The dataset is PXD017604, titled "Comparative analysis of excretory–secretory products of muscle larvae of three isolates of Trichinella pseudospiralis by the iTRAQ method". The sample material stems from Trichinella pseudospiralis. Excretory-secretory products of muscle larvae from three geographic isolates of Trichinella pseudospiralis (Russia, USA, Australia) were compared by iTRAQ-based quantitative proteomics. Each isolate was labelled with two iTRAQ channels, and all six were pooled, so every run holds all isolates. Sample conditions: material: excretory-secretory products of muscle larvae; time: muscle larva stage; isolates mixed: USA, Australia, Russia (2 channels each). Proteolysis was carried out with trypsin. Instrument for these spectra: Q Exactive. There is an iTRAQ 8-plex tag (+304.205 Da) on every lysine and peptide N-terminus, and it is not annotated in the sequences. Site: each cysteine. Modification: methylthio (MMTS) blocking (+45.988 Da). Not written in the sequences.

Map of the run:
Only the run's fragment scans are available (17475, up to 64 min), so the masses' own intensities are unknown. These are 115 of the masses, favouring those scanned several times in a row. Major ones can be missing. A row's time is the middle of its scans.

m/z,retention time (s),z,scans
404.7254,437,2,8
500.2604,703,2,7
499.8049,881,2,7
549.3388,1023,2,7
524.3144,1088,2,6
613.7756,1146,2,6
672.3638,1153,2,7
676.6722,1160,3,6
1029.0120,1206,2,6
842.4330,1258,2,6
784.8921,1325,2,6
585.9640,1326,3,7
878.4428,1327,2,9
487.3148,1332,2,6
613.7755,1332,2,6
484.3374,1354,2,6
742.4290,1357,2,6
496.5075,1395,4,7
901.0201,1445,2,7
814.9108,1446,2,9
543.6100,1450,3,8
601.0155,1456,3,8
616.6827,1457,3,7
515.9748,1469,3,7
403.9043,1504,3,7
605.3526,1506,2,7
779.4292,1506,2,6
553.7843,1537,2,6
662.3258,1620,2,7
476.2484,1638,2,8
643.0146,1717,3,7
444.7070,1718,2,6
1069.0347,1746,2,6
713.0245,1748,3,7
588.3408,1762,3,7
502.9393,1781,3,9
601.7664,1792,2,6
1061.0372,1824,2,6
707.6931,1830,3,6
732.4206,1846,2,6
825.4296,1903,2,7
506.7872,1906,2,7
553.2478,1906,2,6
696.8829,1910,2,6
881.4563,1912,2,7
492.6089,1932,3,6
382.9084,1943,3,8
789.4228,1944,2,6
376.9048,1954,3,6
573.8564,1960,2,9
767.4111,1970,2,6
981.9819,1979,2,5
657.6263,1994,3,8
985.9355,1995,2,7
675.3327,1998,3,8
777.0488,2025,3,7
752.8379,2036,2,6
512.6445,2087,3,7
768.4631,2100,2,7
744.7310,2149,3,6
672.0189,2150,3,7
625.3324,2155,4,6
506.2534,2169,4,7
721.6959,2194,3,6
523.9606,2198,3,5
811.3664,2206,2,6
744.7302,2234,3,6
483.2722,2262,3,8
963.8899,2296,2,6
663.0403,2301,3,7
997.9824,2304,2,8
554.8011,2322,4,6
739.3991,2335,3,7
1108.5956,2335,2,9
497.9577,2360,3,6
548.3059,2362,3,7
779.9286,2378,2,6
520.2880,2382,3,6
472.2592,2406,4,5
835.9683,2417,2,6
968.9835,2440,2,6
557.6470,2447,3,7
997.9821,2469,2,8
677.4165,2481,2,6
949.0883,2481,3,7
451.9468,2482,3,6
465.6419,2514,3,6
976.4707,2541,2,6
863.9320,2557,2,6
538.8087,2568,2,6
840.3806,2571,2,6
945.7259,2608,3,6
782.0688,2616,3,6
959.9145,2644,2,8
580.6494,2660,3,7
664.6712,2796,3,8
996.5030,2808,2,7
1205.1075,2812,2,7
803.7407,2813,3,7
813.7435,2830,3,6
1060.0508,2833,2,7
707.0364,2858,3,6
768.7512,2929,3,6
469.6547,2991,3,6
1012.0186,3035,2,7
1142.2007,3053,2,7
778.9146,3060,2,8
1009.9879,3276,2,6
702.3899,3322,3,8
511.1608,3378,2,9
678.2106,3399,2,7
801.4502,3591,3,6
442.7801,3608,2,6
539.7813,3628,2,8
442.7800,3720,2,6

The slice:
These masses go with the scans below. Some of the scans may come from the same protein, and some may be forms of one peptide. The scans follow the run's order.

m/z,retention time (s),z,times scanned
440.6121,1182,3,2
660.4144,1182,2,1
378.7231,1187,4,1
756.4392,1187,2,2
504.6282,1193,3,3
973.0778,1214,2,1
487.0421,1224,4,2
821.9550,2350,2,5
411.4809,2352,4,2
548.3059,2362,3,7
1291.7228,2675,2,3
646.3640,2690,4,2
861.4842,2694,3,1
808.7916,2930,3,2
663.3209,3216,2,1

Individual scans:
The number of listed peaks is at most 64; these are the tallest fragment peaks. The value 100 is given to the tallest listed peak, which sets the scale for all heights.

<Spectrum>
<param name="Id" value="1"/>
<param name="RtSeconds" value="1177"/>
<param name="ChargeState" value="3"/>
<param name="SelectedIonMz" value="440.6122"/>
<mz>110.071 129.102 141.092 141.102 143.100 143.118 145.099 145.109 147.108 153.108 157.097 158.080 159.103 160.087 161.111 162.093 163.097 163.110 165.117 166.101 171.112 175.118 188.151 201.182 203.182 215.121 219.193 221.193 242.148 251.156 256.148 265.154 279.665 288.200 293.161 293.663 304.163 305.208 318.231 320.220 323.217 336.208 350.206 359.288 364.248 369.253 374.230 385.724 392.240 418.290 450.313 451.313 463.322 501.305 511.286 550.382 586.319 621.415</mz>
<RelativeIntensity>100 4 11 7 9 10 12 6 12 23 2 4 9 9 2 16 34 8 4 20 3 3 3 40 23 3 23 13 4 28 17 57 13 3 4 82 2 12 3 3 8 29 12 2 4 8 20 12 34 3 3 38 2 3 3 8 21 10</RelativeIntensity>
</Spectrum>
Best candidate: SHGIAVK
Posterior probability: 98%
Protein: D-lactate dehydratase (park7, A0A0V1IFN5)
Assigned peaks:
m/z 110.071: imm(H)
m/z 143.118: internal GI-CO
m/z 171.112: internal GI
m/z 242.148: internal GIA
m/z 256.148: b2-H2O²⁺
m/z 265.154: b2²⁺
m/z 293.663: b3²⁺
m/z 305.208: cleaved tag
m/z 350.206: b4²⁺
m/z 364.248: a1
m/z 385.724: b5²⁺
m/z 392.240: b1
m/z 451.313: y1
m/z 501.305: a2
m/z 511.286: b2-H2O
m/z 550.382: y2
m/z 586.319: b3
m/z 621.415: y3

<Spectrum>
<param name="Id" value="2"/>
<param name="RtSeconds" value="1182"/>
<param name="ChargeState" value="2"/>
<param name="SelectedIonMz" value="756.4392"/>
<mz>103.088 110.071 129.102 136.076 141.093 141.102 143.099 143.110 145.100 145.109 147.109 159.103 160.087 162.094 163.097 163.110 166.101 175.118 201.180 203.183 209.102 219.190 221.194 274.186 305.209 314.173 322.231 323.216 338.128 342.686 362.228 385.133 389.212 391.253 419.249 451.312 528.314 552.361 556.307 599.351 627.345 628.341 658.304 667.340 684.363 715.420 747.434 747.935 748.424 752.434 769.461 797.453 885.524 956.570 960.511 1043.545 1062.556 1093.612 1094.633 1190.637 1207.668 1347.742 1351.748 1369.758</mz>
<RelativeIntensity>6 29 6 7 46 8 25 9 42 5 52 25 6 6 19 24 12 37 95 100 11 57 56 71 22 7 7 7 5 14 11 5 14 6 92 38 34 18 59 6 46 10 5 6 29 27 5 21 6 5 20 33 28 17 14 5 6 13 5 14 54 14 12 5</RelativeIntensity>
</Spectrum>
Best candidate: NHAGIYTK
Posterior probability: 99%
Protein: Serine protease 30 (Tmprss15, A0A0V1F0K8)
Assigned peaks:
m/z 110.071: imm(H)
m/z 136.076: imm(Y)
m/z 305.209: cleaved tag
m/z 342.686: b4²⁺
m/z 391.253: a1
m/z 419.249: b1
m/z 451.312: y1
m/z 528.314: a2
m/z 552.361: y2
m/z 556.307: b2
m/z 599.351: a3
m/z 627.345: b3
m/z 667.340: b4-NH3
m/z 684.363: b4
m/z 715.420: y3
m/z 747.434: precursor-H2O²⁺
m/z 797.453: b5
m/z 885.524: y5
m/z 956.570: y6
m/z 960.511: b6
m/z 1043.545: b7-H2O
m/z 1093.612: y7

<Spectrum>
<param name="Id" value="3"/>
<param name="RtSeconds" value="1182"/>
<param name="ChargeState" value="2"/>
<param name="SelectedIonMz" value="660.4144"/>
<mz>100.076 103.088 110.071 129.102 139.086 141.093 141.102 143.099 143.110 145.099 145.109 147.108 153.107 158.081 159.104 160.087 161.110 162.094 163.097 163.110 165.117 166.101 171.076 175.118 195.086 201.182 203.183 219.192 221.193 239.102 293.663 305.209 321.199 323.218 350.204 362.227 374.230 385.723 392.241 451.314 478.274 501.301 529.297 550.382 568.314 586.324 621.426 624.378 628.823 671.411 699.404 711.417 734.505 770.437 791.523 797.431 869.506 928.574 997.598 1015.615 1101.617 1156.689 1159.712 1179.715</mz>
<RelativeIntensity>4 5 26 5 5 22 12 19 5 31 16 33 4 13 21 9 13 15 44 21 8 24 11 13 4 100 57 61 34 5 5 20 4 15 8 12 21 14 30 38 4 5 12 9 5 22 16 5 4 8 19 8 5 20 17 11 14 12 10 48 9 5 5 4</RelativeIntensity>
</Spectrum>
Same neutral mass as scan 1, at another charge and at about the same time. Shared peaks include scan 1's b1, b3, b4²⁺, b5²⁺, y1, y2 and y3.
Best candidate: SHGIAVK
Posterior probability: 99%
Protein: D-lactate dehydratase (park7, A0A0V1IFN5)
Assigned peaks:
m/z 110.071: imm(H)
m/z 305.209: cleaved tag
m/z 350.204: b4²⁺
m/z 385.723: b5²⁺
m/z 392.241: b1
m/z 451.314: y1
m/z 501.301: a2
m/z 529.297: b2
m/z 550.382: y2
m/z 568.314: b3-H2O
m/z 586.324: b3
m/z 621.426: y3
m/z 671.411: a4
m/z 699.404: b4
m/z 734.505: y4
m/z 770.437: b5
m/z 791.523: y5
m/z 869.506: b6
m/z 928.574: y6

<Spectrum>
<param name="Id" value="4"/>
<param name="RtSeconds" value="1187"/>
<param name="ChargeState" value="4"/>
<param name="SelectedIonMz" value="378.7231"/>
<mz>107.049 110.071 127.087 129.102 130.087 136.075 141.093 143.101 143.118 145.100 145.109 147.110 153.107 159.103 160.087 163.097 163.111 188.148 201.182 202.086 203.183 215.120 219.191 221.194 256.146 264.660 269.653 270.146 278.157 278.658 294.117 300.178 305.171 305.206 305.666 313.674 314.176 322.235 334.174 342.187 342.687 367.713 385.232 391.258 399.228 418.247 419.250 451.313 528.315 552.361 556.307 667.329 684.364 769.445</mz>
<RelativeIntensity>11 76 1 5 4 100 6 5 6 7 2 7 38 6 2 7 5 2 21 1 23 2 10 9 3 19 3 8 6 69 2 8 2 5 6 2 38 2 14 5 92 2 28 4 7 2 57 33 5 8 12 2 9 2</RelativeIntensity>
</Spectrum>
The same neutral mass as scan 2, in a different charge state and at about the same time. Shared peaks include scan 2's b1, b2, b4, b4²⁺, y1 and y2.
Best candidate: NHAGIYTK
Posterior probability: 99%
Protein: Serine protease 30 (Tmprss15, A0A0V1F0K8)
Assigned peaks:
m/z 110.071: imm(H)
m/z 136.075: imm(Y)
m/z 269.653: b2-H2O²⁺
m/z 270.146: b2-NH3²⁺
m/z 278.658: b2²⁺
m/z 305.171: b3-H2O²⁺
m/z 305.666: b3-NH3²⁺
m/z 314.176: b3²⁺
m/z 334.174: b4-NH3²⁺
m/z 342.687: b4²⁺
m/z 391.258: a1
m/z 399.228: b5²⁺
m/z 419.250: b1
m/z 451.313: y1
m/z 528.315: a2
m/z 552.361: y2
m/z 556.307: b2
m/z 684.364: b4

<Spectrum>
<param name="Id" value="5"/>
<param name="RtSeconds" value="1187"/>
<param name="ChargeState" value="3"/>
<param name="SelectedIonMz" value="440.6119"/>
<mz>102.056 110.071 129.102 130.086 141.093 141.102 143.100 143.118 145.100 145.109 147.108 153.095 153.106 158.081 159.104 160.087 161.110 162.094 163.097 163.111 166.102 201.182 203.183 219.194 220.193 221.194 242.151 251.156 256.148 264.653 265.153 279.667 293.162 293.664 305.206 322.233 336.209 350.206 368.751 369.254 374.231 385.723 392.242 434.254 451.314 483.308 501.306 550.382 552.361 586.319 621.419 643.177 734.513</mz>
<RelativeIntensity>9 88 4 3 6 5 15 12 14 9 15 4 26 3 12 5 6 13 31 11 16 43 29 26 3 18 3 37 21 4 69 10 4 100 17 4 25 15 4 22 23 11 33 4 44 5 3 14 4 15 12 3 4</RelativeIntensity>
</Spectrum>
The same neutral mass as scan 3, at another charge and at about the same time. Recurring here: scan 3's b1, b3, b4²⁺, b5²⁺, y1, y2 and y3.
Best candidate: SHGIAVK
Posterior probability: 99%
Protein: D-lactate dehydratase (park7, A0A0V1IFN5)
Assigned peaks:
m/z 110.071: imm(H)
m/z 256.148: b2-H2O²⁺
m/z 265.153: b2²⁺
m/z 293.664: b3²⁺
m/z 350.206: b4²⁺
m/z 385.723: b5²⁺
m/z 392.242: b1
m/z 451.314: y1
m/z 501.306: a2
m/z 550.382: y2
m/z 586.319: b3
m/z 621.419: y3

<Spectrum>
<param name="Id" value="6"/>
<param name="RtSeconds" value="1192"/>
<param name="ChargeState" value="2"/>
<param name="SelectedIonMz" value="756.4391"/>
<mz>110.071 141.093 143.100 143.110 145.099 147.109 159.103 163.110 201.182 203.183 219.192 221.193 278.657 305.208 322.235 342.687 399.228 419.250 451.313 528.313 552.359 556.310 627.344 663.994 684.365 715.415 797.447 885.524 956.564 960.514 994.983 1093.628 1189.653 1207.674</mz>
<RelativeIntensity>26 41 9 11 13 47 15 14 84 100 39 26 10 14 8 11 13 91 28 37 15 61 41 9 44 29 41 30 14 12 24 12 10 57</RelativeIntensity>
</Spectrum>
Same precursor as scan 2 and at about the same time. The peaks in common include scan 2's b5, b6, y1, y2, y3, y5, y6 and y7.
Best candidate: NHAGIYTK
Posterior probability: 99%
Protein: Serine protease 30 (Tmprss15, A0A0V1F0K8)
Assigned peaks:
m/z 110.071: imm(H)
m/z 305.208: cleaved tag
m/z 342.687: b4²⁺
m/z 399.228: b5²⁺
m/z 419.250: b1
m/z 451.313: y1
m/z 528.313: a2
m/z 552.359: y2
m/z 556.310: b2
m/z 627.344: b3
m/z 684.365: b4
m/z 715.415: y3
m/z 797.447: b5
m/z 885.524: y5
m/z 956.564: y6
m/z 960.514: b6
m/z 1093.628: y7

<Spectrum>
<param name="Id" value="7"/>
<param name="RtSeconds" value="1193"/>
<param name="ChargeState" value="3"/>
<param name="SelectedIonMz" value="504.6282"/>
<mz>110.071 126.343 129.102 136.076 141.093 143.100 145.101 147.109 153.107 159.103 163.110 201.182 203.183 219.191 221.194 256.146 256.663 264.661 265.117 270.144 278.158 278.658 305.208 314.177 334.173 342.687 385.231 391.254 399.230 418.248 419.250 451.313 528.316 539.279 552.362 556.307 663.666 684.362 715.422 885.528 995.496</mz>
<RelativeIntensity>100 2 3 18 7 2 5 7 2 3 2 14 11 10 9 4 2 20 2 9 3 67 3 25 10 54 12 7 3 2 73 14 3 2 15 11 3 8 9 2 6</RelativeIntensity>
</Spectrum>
The same neutral mass as scan 4, at another charge and at about the same time. The peaks in common include that scan's b2, b2²⁺, b3²⁺, b4, b4²⁺, b5²⁺, y1 and y2.
Best candidate: NHAGIYTK
Posterior probability: 99%
Protein: Serine protease 30 (Tmprss15, A0A0V1F0K8)
Assigned peaks:
m/z 110.071: imm(H)
m/z 136.076: imm(Y)
m/z 265.117: internal YT
m/z 270.144: b2-NH3²⁺
m/z 278.658: b2²⁺
m/z 305.208: cleaved tag
m/z 314.177: b3²⁺
m/z 334.173: b4-NH3²⁺
m/z 342.687: b4²⁺
m/z 391.254: a1
m/z 399.230: b5²⁺
m/z 419.250: b1
m/z 451.313: y1
m/z 528.316: a2
m/z 539.279: b2-NH3
m/z 552.362: y2
m/z 556.307: b2
m/z 684.362: b4
m/z 715.422: y3
m/z 885.528: y5

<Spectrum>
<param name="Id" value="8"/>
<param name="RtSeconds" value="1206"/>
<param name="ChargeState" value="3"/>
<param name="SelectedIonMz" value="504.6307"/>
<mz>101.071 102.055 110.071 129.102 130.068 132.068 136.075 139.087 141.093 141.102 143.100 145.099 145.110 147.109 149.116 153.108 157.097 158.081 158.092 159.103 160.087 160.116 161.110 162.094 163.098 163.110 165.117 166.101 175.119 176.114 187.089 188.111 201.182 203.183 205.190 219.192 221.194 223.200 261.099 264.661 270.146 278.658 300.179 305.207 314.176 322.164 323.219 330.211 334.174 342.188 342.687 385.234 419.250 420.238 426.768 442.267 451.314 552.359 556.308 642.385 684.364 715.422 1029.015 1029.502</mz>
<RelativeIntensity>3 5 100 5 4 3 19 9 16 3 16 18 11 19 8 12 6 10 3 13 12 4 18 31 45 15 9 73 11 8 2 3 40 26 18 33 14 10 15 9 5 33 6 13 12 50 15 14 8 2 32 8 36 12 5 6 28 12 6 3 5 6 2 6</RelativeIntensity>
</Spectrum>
Same neutral mass as scan 2, in a different charge state and at about the same time. Recurring here: that scan's b1, b2, b4, b4²⁺, y1, y2 and y3.
Best candidate: NHAGIYTK
Posterior probability: 99%
Protein: Serine protease 30 (Tmprss15, A0A0V1F0K8)
Assigned peaks:
m/z 110.071: imm(H)
m/z 136.075: imm(Y)
m/z 270.146: b2-NH3²⁺
m/z 278.658: b2²⁺
m/z 305.207: cleaved tag
m/z 314.176: b3²⁺
m/z 334.174: b4-NH3²⁺
m/z 342.687: b4²⁺
m/z 419.250: b1
m/z 451.314: y1
m/z 552.359: y2
m/z 556.308: b2
m/z 684.364: b4
m/z 715.422: y3

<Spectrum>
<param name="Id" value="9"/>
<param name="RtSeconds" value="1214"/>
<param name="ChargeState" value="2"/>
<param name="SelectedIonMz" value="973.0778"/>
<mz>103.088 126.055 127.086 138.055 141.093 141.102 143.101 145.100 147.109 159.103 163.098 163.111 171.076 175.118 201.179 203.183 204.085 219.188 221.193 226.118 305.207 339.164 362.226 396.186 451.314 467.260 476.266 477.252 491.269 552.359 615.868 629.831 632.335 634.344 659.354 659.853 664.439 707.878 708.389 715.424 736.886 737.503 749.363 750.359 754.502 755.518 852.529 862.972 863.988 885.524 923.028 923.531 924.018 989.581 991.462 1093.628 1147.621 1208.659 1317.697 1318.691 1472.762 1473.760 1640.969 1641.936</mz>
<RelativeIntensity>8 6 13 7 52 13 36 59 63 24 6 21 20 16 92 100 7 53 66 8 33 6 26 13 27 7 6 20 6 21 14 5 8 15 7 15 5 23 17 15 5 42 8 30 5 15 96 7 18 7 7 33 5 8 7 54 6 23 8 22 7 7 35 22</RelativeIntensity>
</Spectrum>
Relative to scan 8, the neutral mass is about 433.27 Da heavier. Shared peaks include scan 8's y1, y2 and y3. Shifted by that mass: scan 8's b1 to 852.529 (b2 here), b2 to 989.581 (b3 here).
Best candidate: KN(+0.98)HAGIYTK
Posterior probability: 99%
Protein: Serine protease 30 (Tmprss15, A0A0V1F0K8)
Assigned peaks:
m/z 305.207: cleaved tag
m/z 451.314: y1
m/z 552.359: y2
m/z 615.868: b6²⁺
m/z 715.424: y3
m/z 737.503: b1
m/z 852.529: b2
m/z 885.524: y5
m/z 989.581: b3
m/z 1093.628: y7
m/z 1208.659: y8

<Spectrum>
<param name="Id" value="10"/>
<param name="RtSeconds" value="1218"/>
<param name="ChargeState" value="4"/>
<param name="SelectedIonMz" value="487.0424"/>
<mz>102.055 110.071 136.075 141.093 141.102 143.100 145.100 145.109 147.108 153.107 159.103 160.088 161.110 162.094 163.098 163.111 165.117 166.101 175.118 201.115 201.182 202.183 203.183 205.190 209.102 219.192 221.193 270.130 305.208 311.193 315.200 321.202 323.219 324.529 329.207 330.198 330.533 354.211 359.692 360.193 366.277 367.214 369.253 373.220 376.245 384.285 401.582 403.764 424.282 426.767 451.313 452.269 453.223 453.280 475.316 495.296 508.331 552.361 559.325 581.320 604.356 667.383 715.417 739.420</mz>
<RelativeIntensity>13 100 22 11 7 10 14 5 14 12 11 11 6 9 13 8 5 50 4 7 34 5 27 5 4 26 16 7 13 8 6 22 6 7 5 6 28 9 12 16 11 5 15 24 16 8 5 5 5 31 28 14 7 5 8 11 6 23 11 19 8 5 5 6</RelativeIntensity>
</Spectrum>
Same neutral mass as scan 9, in a different charge state and at about the same time. The peaks in common include that scan's y1, y2 and y3.
Best candidate: KN(+0.98)HAGIYTK
Posterior probability: 99%
Protein: Serine protease 30 (Tmprss15, A0A0V1F0K8)
Assigned peaks:
m/z 110.071: imm(H)
m/z 136.075: imm(Y)
m/z 305.208: cleaved tag
m/z 330.533: b3³⁺
m/z 354.211: b4³⁺
m/z 369.253: b1²⁺
m/z 373.220: b5³⁺
m/z 426.767: b2²⁺
m/z 451.313: y1
m/z 495.296: b3²⁺
m/z 552.361: y2
m/z 559.325: b5²⁺
m/z 715.417: y3

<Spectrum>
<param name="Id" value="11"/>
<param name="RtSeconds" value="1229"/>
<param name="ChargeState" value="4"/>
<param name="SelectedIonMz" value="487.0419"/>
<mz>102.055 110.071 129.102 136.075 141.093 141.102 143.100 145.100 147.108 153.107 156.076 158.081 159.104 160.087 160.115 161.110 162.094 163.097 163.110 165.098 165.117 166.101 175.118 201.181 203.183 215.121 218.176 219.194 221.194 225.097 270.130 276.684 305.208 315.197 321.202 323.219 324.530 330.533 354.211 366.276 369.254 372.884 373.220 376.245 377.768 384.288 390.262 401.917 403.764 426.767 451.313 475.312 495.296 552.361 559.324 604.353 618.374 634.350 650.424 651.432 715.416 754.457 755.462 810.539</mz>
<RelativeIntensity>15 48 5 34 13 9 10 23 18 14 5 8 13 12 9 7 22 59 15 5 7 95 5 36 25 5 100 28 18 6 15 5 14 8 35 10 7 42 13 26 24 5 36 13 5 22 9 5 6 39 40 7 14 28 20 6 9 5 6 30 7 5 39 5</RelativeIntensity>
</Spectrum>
The same precursor as scan 10 and at about the same time. The peaks in common include that scan's b3²⁺, b3³⁺, b4³⁺, b5²⁺, b5³⁺, y1, y2 and y3.
Best candidate: KN(+0.98)HAGIYTK
Posterior probability: 90%
Protein: Serine protease 30 (Tmprss15, A0A0V1F0K8)
Assigned peaks:
m/z 110.071: imm(H)
m/z 136.075: imm(Y)
m/z 276.684: y2²⁺
m/z 305.208: cleaved tag
m/z 330.533: b3³⁺
m/z 354.211: b4³⁺
m/z 369.254: b1²⁺
m/z 373.220: b5³⁺
m/z 426.767: b2²⁺
m/z 451.313: y1
m/z 495.296: b3²⁺
m/z 552.361: y2
m/z 559.324: b5²⁺
m/z 715.416: y3

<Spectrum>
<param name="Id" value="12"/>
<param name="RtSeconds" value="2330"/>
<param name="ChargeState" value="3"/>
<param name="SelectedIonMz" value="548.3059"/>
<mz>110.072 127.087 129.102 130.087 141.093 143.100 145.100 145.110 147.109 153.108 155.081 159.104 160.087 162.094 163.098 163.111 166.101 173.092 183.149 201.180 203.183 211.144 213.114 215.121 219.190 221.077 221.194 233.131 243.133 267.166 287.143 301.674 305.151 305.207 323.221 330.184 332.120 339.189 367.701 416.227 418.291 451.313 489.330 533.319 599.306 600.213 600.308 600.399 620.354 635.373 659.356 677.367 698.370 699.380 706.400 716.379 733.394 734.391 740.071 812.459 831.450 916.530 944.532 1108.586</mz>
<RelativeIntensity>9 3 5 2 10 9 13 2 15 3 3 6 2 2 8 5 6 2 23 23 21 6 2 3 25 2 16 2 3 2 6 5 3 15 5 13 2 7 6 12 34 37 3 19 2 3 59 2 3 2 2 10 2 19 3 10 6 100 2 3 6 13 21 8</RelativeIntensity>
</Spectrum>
Best candidate: IDSGGPLVCK
Posterior probability: 99%
Protein: Serine protease 30 (Tmprss15, A0A0V1F0K8)
Assigned peaks:
m/z 127.087: internal GP-CO
m/z 155.081: internal GP
m/z 183.149: internal PL-CO
m/z 211.144: internal PL
m/z 305.207: cleaved tag
m/z 418.291: b1
m/z 451.313: y1
m/z 533.319: b2
m/z 600.308: y2
m/z 620.354: b3
m/z 659.356: b4-H2O
m/z 677.367: b4
m/z 699.380: y3
m/z 706.400: a5
m/z 716.379: b5-H2O
m/z 734.391: b5
m/z 812.459: y4
m/z 831.450: b6
m/z 916.530: a7
m/z 944.532: b7

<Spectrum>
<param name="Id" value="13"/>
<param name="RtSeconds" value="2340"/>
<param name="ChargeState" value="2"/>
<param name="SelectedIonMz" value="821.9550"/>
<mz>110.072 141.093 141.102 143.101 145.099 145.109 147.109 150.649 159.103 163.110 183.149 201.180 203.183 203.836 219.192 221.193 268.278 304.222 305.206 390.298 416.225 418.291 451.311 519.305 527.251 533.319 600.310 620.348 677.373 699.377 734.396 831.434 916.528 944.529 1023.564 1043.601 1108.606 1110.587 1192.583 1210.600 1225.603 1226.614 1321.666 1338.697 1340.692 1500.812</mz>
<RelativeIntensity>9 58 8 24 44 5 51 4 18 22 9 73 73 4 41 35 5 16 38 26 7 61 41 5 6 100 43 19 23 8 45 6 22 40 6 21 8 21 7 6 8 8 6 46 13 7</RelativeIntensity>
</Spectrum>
Same neutral mass as scan 12, in a different charge state and at about the same time. The peaks in common include scan 12's b3, b4, b5, b6, b7, y1, y2 and y3.
Best candidate: IDSGGPLVCK
Posterior probability: 99%
Protein: Serine protease 30 (Tmprss15, A0A0V1F0K8)
Assigned peaks:
m/z 390.298: a1
m/z 418.291: b1
m/z 451.311: y1
m/z 533.319: b2
m/z 600.310: y2
m/z 620.348: b3
m/z 677.373: b4
m/z 699.377: y3
m/z 734.396: b5
m/z 831.434: b6
m/z 916.528: a7
m/z 944.529: b7
m/z 1023.564: y7
m/z 1043.601: b8
m/z 1110.587: y8
m/z 1192.583: b9
m/z 1225.603: y9
m/z 1226.614: y9 13C

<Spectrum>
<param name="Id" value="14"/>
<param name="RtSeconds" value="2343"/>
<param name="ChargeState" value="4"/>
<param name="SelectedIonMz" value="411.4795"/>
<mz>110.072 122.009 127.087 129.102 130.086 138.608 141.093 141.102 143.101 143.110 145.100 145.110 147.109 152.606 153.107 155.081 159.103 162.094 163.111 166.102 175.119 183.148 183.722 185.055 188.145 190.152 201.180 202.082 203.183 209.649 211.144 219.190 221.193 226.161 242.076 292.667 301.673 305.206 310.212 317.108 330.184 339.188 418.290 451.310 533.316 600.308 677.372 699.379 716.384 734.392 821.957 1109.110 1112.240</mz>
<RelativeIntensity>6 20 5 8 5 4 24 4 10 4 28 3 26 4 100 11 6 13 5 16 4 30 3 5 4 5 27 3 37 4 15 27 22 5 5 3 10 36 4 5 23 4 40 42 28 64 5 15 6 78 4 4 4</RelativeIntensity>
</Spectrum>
Same neutral mass as scan 13, in a different charge state and at about the same time. Shared peaks include that scan's b1, b2, b4, b5, y1, y2 and y3.
Best candidate: IDSGGPLVCK
Posterior probability: 90%
Protein: Serine protease 30 (Tmprss15, A0A0V1F0K8)
Assigned peaks:
m/z 202.082: internal SGG
m/z 226.161: y1²⁺
m/z 310.212: internal PLV
m/z 317.108: internal DSGG
m/z 418.290: b1
m/z 451.310: y1
m/z 533.316: b2
m/z 600.308: y2
m/z 677.372: b4
m/z 699.379: y3
m/z 716.384: b5-H2O
m/z 734.392: b5
m/z 821.957: precursor²⁺

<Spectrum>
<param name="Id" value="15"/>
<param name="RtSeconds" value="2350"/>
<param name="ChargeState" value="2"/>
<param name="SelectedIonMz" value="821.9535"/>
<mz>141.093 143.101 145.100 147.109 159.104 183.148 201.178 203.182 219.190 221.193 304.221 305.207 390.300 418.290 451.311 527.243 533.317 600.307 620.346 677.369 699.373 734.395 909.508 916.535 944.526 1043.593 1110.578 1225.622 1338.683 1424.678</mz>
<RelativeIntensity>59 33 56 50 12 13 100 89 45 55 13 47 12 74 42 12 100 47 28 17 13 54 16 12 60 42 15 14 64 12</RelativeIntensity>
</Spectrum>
Same precursor as scan 13 and at about the same time. Shared peaks include that scan's b4, b5, b7, b8, y1, y2, y3 and y8.
Best candidate: IDSGGPLVCK
Posterior probability: 99%
Protein: Serine protease 30 (Tmprss15, A0A0V1F0K8)
Assigned peaks:
m/z 305.207: cleaved tag
m/z 390.300: a1
m/z 418.290: b1
m/z 451.311: y1
m/z 533.317: b2
m/z 600.307: y2
m/z 620.346: b3
m/z 677.369: b4
m/z 699.373: y3
m/z 734.395: b5
m/z 909.508: y5
m/z 944.526: b7
m/z 1043.593: b8
m/z 1110.578: y8

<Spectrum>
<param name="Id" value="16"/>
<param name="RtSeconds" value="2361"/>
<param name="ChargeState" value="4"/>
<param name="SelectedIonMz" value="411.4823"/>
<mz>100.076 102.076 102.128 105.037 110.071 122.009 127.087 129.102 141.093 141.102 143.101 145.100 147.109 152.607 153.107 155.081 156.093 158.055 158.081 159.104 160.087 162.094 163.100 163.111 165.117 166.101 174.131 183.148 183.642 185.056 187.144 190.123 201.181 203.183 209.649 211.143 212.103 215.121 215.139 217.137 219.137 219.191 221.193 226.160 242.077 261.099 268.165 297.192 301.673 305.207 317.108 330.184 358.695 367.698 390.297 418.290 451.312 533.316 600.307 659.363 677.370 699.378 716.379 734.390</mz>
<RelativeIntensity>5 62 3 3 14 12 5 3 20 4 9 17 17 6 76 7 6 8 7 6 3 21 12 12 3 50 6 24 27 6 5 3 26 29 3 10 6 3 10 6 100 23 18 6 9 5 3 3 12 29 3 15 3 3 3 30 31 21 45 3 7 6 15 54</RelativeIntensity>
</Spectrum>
Same neutral mass as scan 12, in a different charge state. The peaks in common include scan 12's b1, b2, b4, b5, y1, y2 and y3.
Best candidate: IDSGGPLVCK
Posterior probability: 99%
Protein: Serine protease 30 (Tmprss15, A0A0V1F0K8)
Assigned peaks:
m/z 226.160: y1²⁺
m/z 305.207: cleaved tag
m/z 317.108: internal DSGG
m/z 390.297: a1
m/z 418.290: b1
m/z 451.312: y1
m/z 533.316: b2
m/z 600.307: y2
m/z 659.363: b4-H2O
m/z 677.370: b4
m/z 699.378: y3
m/z 716.379: b5-H2O
m/z 734.390: b5

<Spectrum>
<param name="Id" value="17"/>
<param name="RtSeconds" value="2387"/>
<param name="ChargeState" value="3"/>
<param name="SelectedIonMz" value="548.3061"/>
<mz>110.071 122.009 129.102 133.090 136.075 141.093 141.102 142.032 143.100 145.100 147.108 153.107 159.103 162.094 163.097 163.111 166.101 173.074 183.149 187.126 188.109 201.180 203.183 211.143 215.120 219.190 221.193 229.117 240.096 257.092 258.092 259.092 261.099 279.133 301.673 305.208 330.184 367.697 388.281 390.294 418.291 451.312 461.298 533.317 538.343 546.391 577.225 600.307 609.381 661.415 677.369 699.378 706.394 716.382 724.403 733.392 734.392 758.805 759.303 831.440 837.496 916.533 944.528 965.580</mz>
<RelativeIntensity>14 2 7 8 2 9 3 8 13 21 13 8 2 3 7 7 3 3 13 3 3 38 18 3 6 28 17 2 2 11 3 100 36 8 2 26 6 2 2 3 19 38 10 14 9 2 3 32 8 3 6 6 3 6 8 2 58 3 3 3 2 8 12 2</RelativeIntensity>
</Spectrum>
Same precursor as scan 12. The peaks in common include scan 12's b2, b4, b5, b6, b7, y1, y2 and y3.
Best candidate: IDSGGPLVCK
Posterior probability: 99%
Protein: Serine protease 30 (Tmprss15, A0A0V1F0K8)
Assigned peaks:
m/z 305.208: cleaved tag
m/z 390.294: a1
m/z 418.291: b1
m/z 451.312: y1
m/z 533.317: b2
m/z 600.307: y2
m/z 677.369: b4
m/z 699.378: y3
m/z 706.394: a5
m/z 716.382: b5-H2O
m/z 734.392: b5
m/z 831.440: b6
m/z 916.533: a7
m/z 944.528: b7

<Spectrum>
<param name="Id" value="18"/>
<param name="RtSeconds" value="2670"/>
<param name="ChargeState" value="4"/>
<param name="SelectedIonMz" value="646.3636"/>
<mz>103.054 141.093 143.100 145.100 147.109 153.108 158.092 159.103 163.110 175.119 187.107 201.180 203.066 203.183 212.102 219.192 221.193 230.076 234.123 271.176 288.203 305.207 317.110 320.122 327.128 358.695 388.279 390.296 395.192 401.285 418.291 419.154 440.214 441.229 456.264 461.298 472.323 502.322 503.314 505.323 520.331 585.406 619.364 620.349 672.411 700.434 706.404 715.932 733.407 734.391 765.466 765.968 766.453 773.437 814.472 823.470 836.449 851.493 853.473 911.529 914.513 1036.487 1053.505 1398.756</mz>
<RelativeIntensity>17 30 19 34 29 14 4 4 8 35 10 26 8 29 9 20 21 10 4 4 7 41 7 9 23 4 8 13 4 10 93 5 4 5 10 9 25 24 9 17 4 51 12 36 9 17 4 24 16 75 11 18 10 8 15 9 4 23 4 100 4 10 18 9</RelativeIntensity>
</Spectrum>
Best candidate: ISDNFGDVSKPNDIALLR
Posterior probability: 99%
Protein: Serine protease 30 (Tmprss15, A0A0V1F0K8) (or a close relative)
Assigned peaks:
m/z 158.092: y1-NH3
m/z 175.119: y1
m/z 187.107: internal VS
m/z 203.066: internal SD
m/z 212.102: internal PN
m/z 230.076: internal DN
m/z 271.176: y2-NH3
m/z 288.203: y2
m/z 317.110: internal SDN
m/z 320.122: internal FGD
m/z 327.128: internal PND
m/z 390.296: a1
m/z 401.285: y3
m/z 418.291: b1
m/z 440.214: internal PNDI
m/z 456.264: y8²⁺
m/z 472.323: y4
m/z 505.323: b2
m/z 585.406: y5
m/z 620.349: b3
m/z 672.411: y9²⁺
m/z 700.434: y6
m/z 706.404: a4
m/z 715.932: y10²⁺
m/z 734.391: b4
m/z 765.466: y11²⁺
m/z 765.968: y11²⁺ 13C
m/z 814.472: y7
m/z 836.449: b10²⁺
m/z 851.493: y13²⁺
m/z 911.529: y8
m/z 1036.487: b7-NH3
m/z 1053.505: b7

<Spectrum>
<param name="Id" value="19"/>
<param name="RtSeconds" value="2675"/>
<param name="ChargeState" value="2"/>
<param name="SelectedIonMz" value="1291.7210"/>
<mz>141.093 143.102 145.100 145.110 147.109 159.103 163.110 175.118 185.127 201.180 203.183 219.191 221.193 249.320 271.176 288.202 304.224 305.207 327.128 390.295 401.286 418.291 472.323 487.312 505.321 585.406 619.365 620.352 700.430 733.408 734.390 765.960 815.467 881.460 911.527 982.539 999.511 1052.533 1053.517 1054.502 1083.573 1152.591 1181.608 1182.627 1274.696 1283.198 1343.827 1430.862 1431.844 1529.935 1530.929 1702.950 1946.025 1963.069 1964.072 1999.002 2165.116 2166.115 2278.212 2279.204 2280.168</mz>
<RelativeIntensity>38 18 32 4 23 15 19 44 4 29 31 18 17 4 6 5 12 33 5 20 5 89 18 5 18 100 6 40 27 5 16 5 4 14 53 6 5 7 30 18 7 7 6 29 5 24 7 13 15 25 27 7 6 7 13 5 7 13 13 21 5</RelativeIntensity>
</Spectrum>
Same neutral mass as scan 18, in a different charge state and at about the same time. Recurring here: scan 18's b7, y1, y2, y3, y4, y5, y6 and y8.
Best candidate: ISDNFGDVSKPNDIALLR
Posterior probability: 99%
Protein: Serine protease 30 (Tmprss15, A0A0V1F0K8) (or a close relative)
Assigned peaks:
m/z 175.118: y1
m/z 185.127: internal IA
m/z 271.176: y2-NH3
m/z 288.202: y2
m/z 327.128: internal PND
m/z 390.295: a1
m/z 401.286: y3
m/z 418.291: b1
m/z 472.323: y4
m/z 487.312: b2-H2O
m/z 505.321: b2
m/z 585.406: y5
m/z 620.352: b3
m/z 700.430: y6
m/z 734.390: b4
m/z 881.460: b5
m/z 911.527: y8
m/z 999.511: b13²⁺
m/z 1053.517: b7
m/z 1152.591: b8
m/z 1283.198: precursor-NH3²⁺
m/z 1343.827: y9
m/z 1430.862: y10
m/z 1529.935: y11
m/z 1530.929: y11 13C
m/z 1963.069: y15
m/z 1964.072: y15 13C
m/z 2165.116: y17
m/z 2166.115: y17 13C
m/z 2278.212: b16-NH3
m/z 2279.204: b16-NH3 13C

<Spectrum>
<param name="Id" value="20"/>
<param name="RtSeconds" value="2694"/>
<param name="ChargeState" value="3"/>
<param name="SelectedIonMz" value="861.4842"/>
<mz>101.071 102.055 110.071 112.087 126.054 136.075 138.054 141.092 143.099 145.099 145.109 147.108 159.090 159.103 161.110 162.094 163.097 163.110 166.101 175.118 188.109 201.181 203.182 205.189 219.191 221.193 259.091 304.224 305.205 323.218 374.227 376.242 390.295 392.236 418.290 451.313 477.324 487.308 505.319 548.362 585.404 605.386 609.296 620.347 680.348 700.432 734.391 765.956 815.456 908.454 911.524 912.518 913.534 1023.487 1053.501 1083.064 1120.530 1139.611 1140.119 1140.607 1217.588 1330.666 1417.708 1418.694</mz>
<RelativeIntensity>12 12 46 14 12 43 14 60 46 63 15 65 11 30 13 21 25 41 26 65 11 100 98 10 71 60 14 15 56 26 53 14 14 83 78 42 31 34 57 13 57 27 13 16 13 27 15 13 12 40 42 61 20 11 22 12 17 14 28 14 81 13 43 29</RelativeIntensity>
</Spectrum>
Same neutral mass as scan 19, in a different charge state and at about the same time. The peaks in common include scan 19's b2, b3, b4, b7, y1, y5, y6 and y8.
Best candidate: ISDNFGDVSKPNDIALLR
Posterior probability: 99%
Protein: Serine protease 30 (Tmprss15, A0A0V1F0K8) (or a close relative)
Assigned peaks:
m/z 112.087: imm(R-NH3)
m/z 175.118: y1
m/z 390.295: a1
m/z 418.290: b1
m/z 477.324: a2
m/z 487.308: b2-H2O
m/z 505.319: b2
m/z 585.404: y5
m/z 620.347: b3
m/z 700.432: y6
m/z 734.391: b4
m/z 911.524: y8
m/z 1053.501: b7
m/z 1083.064: y17²⁺
m/z 1139.611: b16-NH3²⁺
m/z 1140.119: b16-NH3²⁺ 13C

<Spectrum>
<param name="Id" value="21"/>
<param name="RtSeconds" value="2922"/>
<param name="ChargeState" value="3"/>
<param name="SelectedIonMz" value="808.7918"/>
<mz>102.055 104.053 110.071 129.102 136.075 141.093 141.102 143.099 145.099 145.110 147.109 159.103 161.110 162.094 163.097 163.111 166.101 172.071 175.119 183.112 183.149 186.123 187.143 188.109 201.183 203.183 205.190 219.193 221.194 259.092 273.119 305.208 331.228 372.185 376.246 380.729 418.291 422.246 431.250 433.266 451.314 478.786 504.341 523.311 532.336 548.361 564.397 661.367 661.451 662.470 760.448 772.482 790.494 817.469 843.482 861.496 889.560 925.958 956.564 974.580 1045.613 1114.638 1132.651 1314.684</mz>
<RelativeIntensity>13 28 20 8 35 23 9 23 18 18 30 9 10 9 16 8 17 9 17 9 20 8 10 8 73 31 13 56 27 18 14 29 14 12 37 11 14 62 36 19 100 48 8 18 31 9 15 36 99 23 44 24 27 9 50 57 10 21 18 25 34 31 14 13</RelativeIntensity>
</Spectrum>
Best candidate: AGVEVTLASMTGNVEPIK
Posterior probability: 99%
Protein: D-lactate dehydratase (park7, A0A0V1IFN5)
Assigned peaks:
m/z 102.055: imm(E)
m/z 104.053: imm(M)
m/z 172.071: internal GN
m/z 273.119: internal TGN
m/z 331.228: y3²⁺
m/z 372.185: internal TGNV
m/z 376.246: b1
m/z 433.266: b2
m/z 451.314: y1
m/z 504.341: a3
m/z 532.336: b3
m/z 564.397: y2
m/z 661.367: b4
m/z 661.451: y3
m/z 760.448: b5
m/z 772.482: y4-H2O
m/z 790.494: y4
m/z 843.482: b6-H2O
m/z 861.496: b6
m/z 889.560: y5
m/z 956.564: b7-H2O
m/z 974.580: b7
m/z 1045.613: b8
m/z 1114.638: b9-H2O
m/z 1132.651: b9

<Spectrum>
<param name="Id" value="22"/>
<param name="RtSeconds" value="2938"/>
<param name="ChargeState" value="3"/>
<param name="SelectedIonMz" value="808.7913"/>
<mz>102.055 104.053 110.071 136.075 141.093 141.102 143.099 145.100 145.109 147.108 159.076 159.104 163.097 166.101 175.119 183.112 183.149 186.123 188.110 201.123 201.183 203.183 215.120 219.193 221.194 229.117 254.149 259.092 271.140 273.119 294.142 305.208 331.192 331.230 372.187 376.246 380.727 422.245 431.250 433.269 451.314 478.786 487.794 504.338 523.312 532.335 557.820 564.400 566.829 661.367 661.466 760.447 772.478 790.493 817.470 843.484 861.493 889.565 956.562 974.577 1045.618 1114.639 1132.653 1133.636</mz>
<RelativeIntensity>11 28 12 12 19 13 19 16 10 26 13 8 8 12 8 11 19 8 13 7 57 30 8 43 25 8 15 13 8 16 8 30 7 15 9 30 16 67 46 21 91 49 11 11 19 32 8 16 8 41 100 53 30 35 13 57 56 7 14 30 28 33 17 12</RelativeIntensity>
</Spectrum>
The same precursor as scan 21 and at about the same time. The peaks in common include that scan's b7, b8, b9, y1, y2, y3²⁺, y4 and y5.
Best candidate: AGVEVTLASMTGNVEPIK
Posterior probability: 99%
Protein: D-lactate dehydratase (park7, A0A0V1IFN5)
Assigned peaks:
m/z 102.055: imm(E)
m/z 104.053: imm(M)
m/z 159.076: internal AS
m/z 183.112: internal VT-H2O
m/z 201.123: internal VT
m/z 229.117: internal VE
m/z 271.140: internal GNV
m/z 273.119: internal TGN
m/z 331.230: y3²⁺
m/z 372.187: internal TGNV
m/z 376.246: b1
m/z 433.269: b2
m/z 451.314: y1
m/z 504.338: a3
m/z 532.335: b3
m/z 564.400: y2
m/z 760.447: b5
m/z 772.478: y4-H2O
m/z 790.493: y4
m/z 843.484: b6-H2O
m/z 861.493: b6
m/z 889.565: y5
m/z 956.562: b7-H2O
m/z 974.577: b7
m/z 1045.618: b8
m/z 1114.639: b9-H2O
m/z 1132.653: b9

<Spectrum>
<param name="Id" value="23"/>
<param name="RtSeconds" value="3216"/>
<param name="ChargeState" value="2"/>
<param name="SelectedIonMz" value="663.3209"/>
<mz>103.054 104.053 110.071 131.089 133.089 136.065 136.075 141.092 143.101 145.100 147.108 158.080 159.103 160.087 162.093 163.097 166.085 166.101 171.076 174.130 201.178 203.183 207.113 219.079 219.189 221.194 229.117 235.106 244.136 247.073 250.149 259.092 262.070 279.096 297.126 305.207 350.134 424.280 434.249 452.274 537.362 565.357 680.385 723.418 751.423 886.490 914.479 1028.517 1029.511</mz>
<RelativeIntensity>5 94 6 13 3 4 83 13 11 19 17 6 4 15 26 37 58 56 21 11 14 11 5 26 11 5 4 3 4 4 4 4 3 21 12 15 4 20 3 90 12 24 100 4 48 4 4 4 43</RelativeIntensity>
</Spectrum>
Best candidate: FLDAYDMF
Posterior probability: 99%
Protein: Serine protease 30 (Tmprss15, A0A0V1F0K8)
Assigned peaks:
m/z 104.053: imm(M)
m/z 136.075: imm(Y)
m/z 166.085: y1
m/z 207.113: internal AY-CO
m/z 219.079: internal DM-CO
m/z 229.117: internal LD
m/z 235.106: internal AY
m/z 247.073: internal DM
m/z 279.096: internal YD
m/z 297.126: y2
m/z 305.207: cleaved tag
m/z 350.134: internal DAY
m/z 424.280: a1
m/z 452.274: b1
m/z 537.362: a2
m/z 565.357: b2
m/z 680.385: b3
m/z 751.423: b4
m/z 886.490: a5
m/z 914.479: b5
m/z 1029.511: b6

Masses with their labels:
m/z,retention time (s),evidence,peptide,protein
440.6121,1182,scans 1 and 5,SHGIAVK,park7
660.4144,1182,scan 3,SHGIAVK,park7
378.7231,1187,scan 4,NHAGIYTK,Tmprss15
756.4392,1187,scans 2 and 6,NHAGIYTK,Tmprss15
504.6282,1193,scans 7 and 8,NHAGIYTK,Tmprss15
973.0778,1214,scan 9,KN(+0.98)HAGIYTK,Tmprss15
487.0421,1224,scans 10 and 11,KN(+0.98)HAGIYTK,Tmprss15
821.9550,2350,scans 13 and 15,IDSGGPLVCK,Tmprss15
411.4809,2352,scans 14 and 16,IDSGGPLVCK,Tmprss15
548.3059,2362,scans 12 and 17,IDSGGPLVCK,Tmprss15
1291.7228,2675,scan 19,ISDNFGDVSKPNDIALLR,Tmprss15 (or a close relative)
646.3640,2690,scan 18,ISDNFGDVSKPNDIALLR,Tmprss15 (or a close relative)
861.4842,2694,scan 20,ISDNFGDVSKPNDIALLR,Tmprss15 (or a close relative)
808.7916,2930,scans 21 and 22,AGVEVTLASMTGNVEPIK,park7
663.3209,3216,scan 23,FLDAYDMF,Tmprss15

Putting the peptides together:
- Scans 1, 3, 5, 21 and 22: 2 peptides of D-lactate dehydratase (park7, A0A0V1IFN5). These scans cover residues 60-77 and 145-151 of its 461 residues.
- Scans 2, 4, 6, 7, 8, 9, 10, 11, 12, 13, 14, 15, 16, 17, 18, 19, 20 and 23: 5 peptides of Serine protease 30 (Tmprss15, A0A0V1F0K8). These scans cover residues 770-787, 847-854, 868-877 and 897-905 of its 1119 residues. 1 of the peptides could also come from a close relative.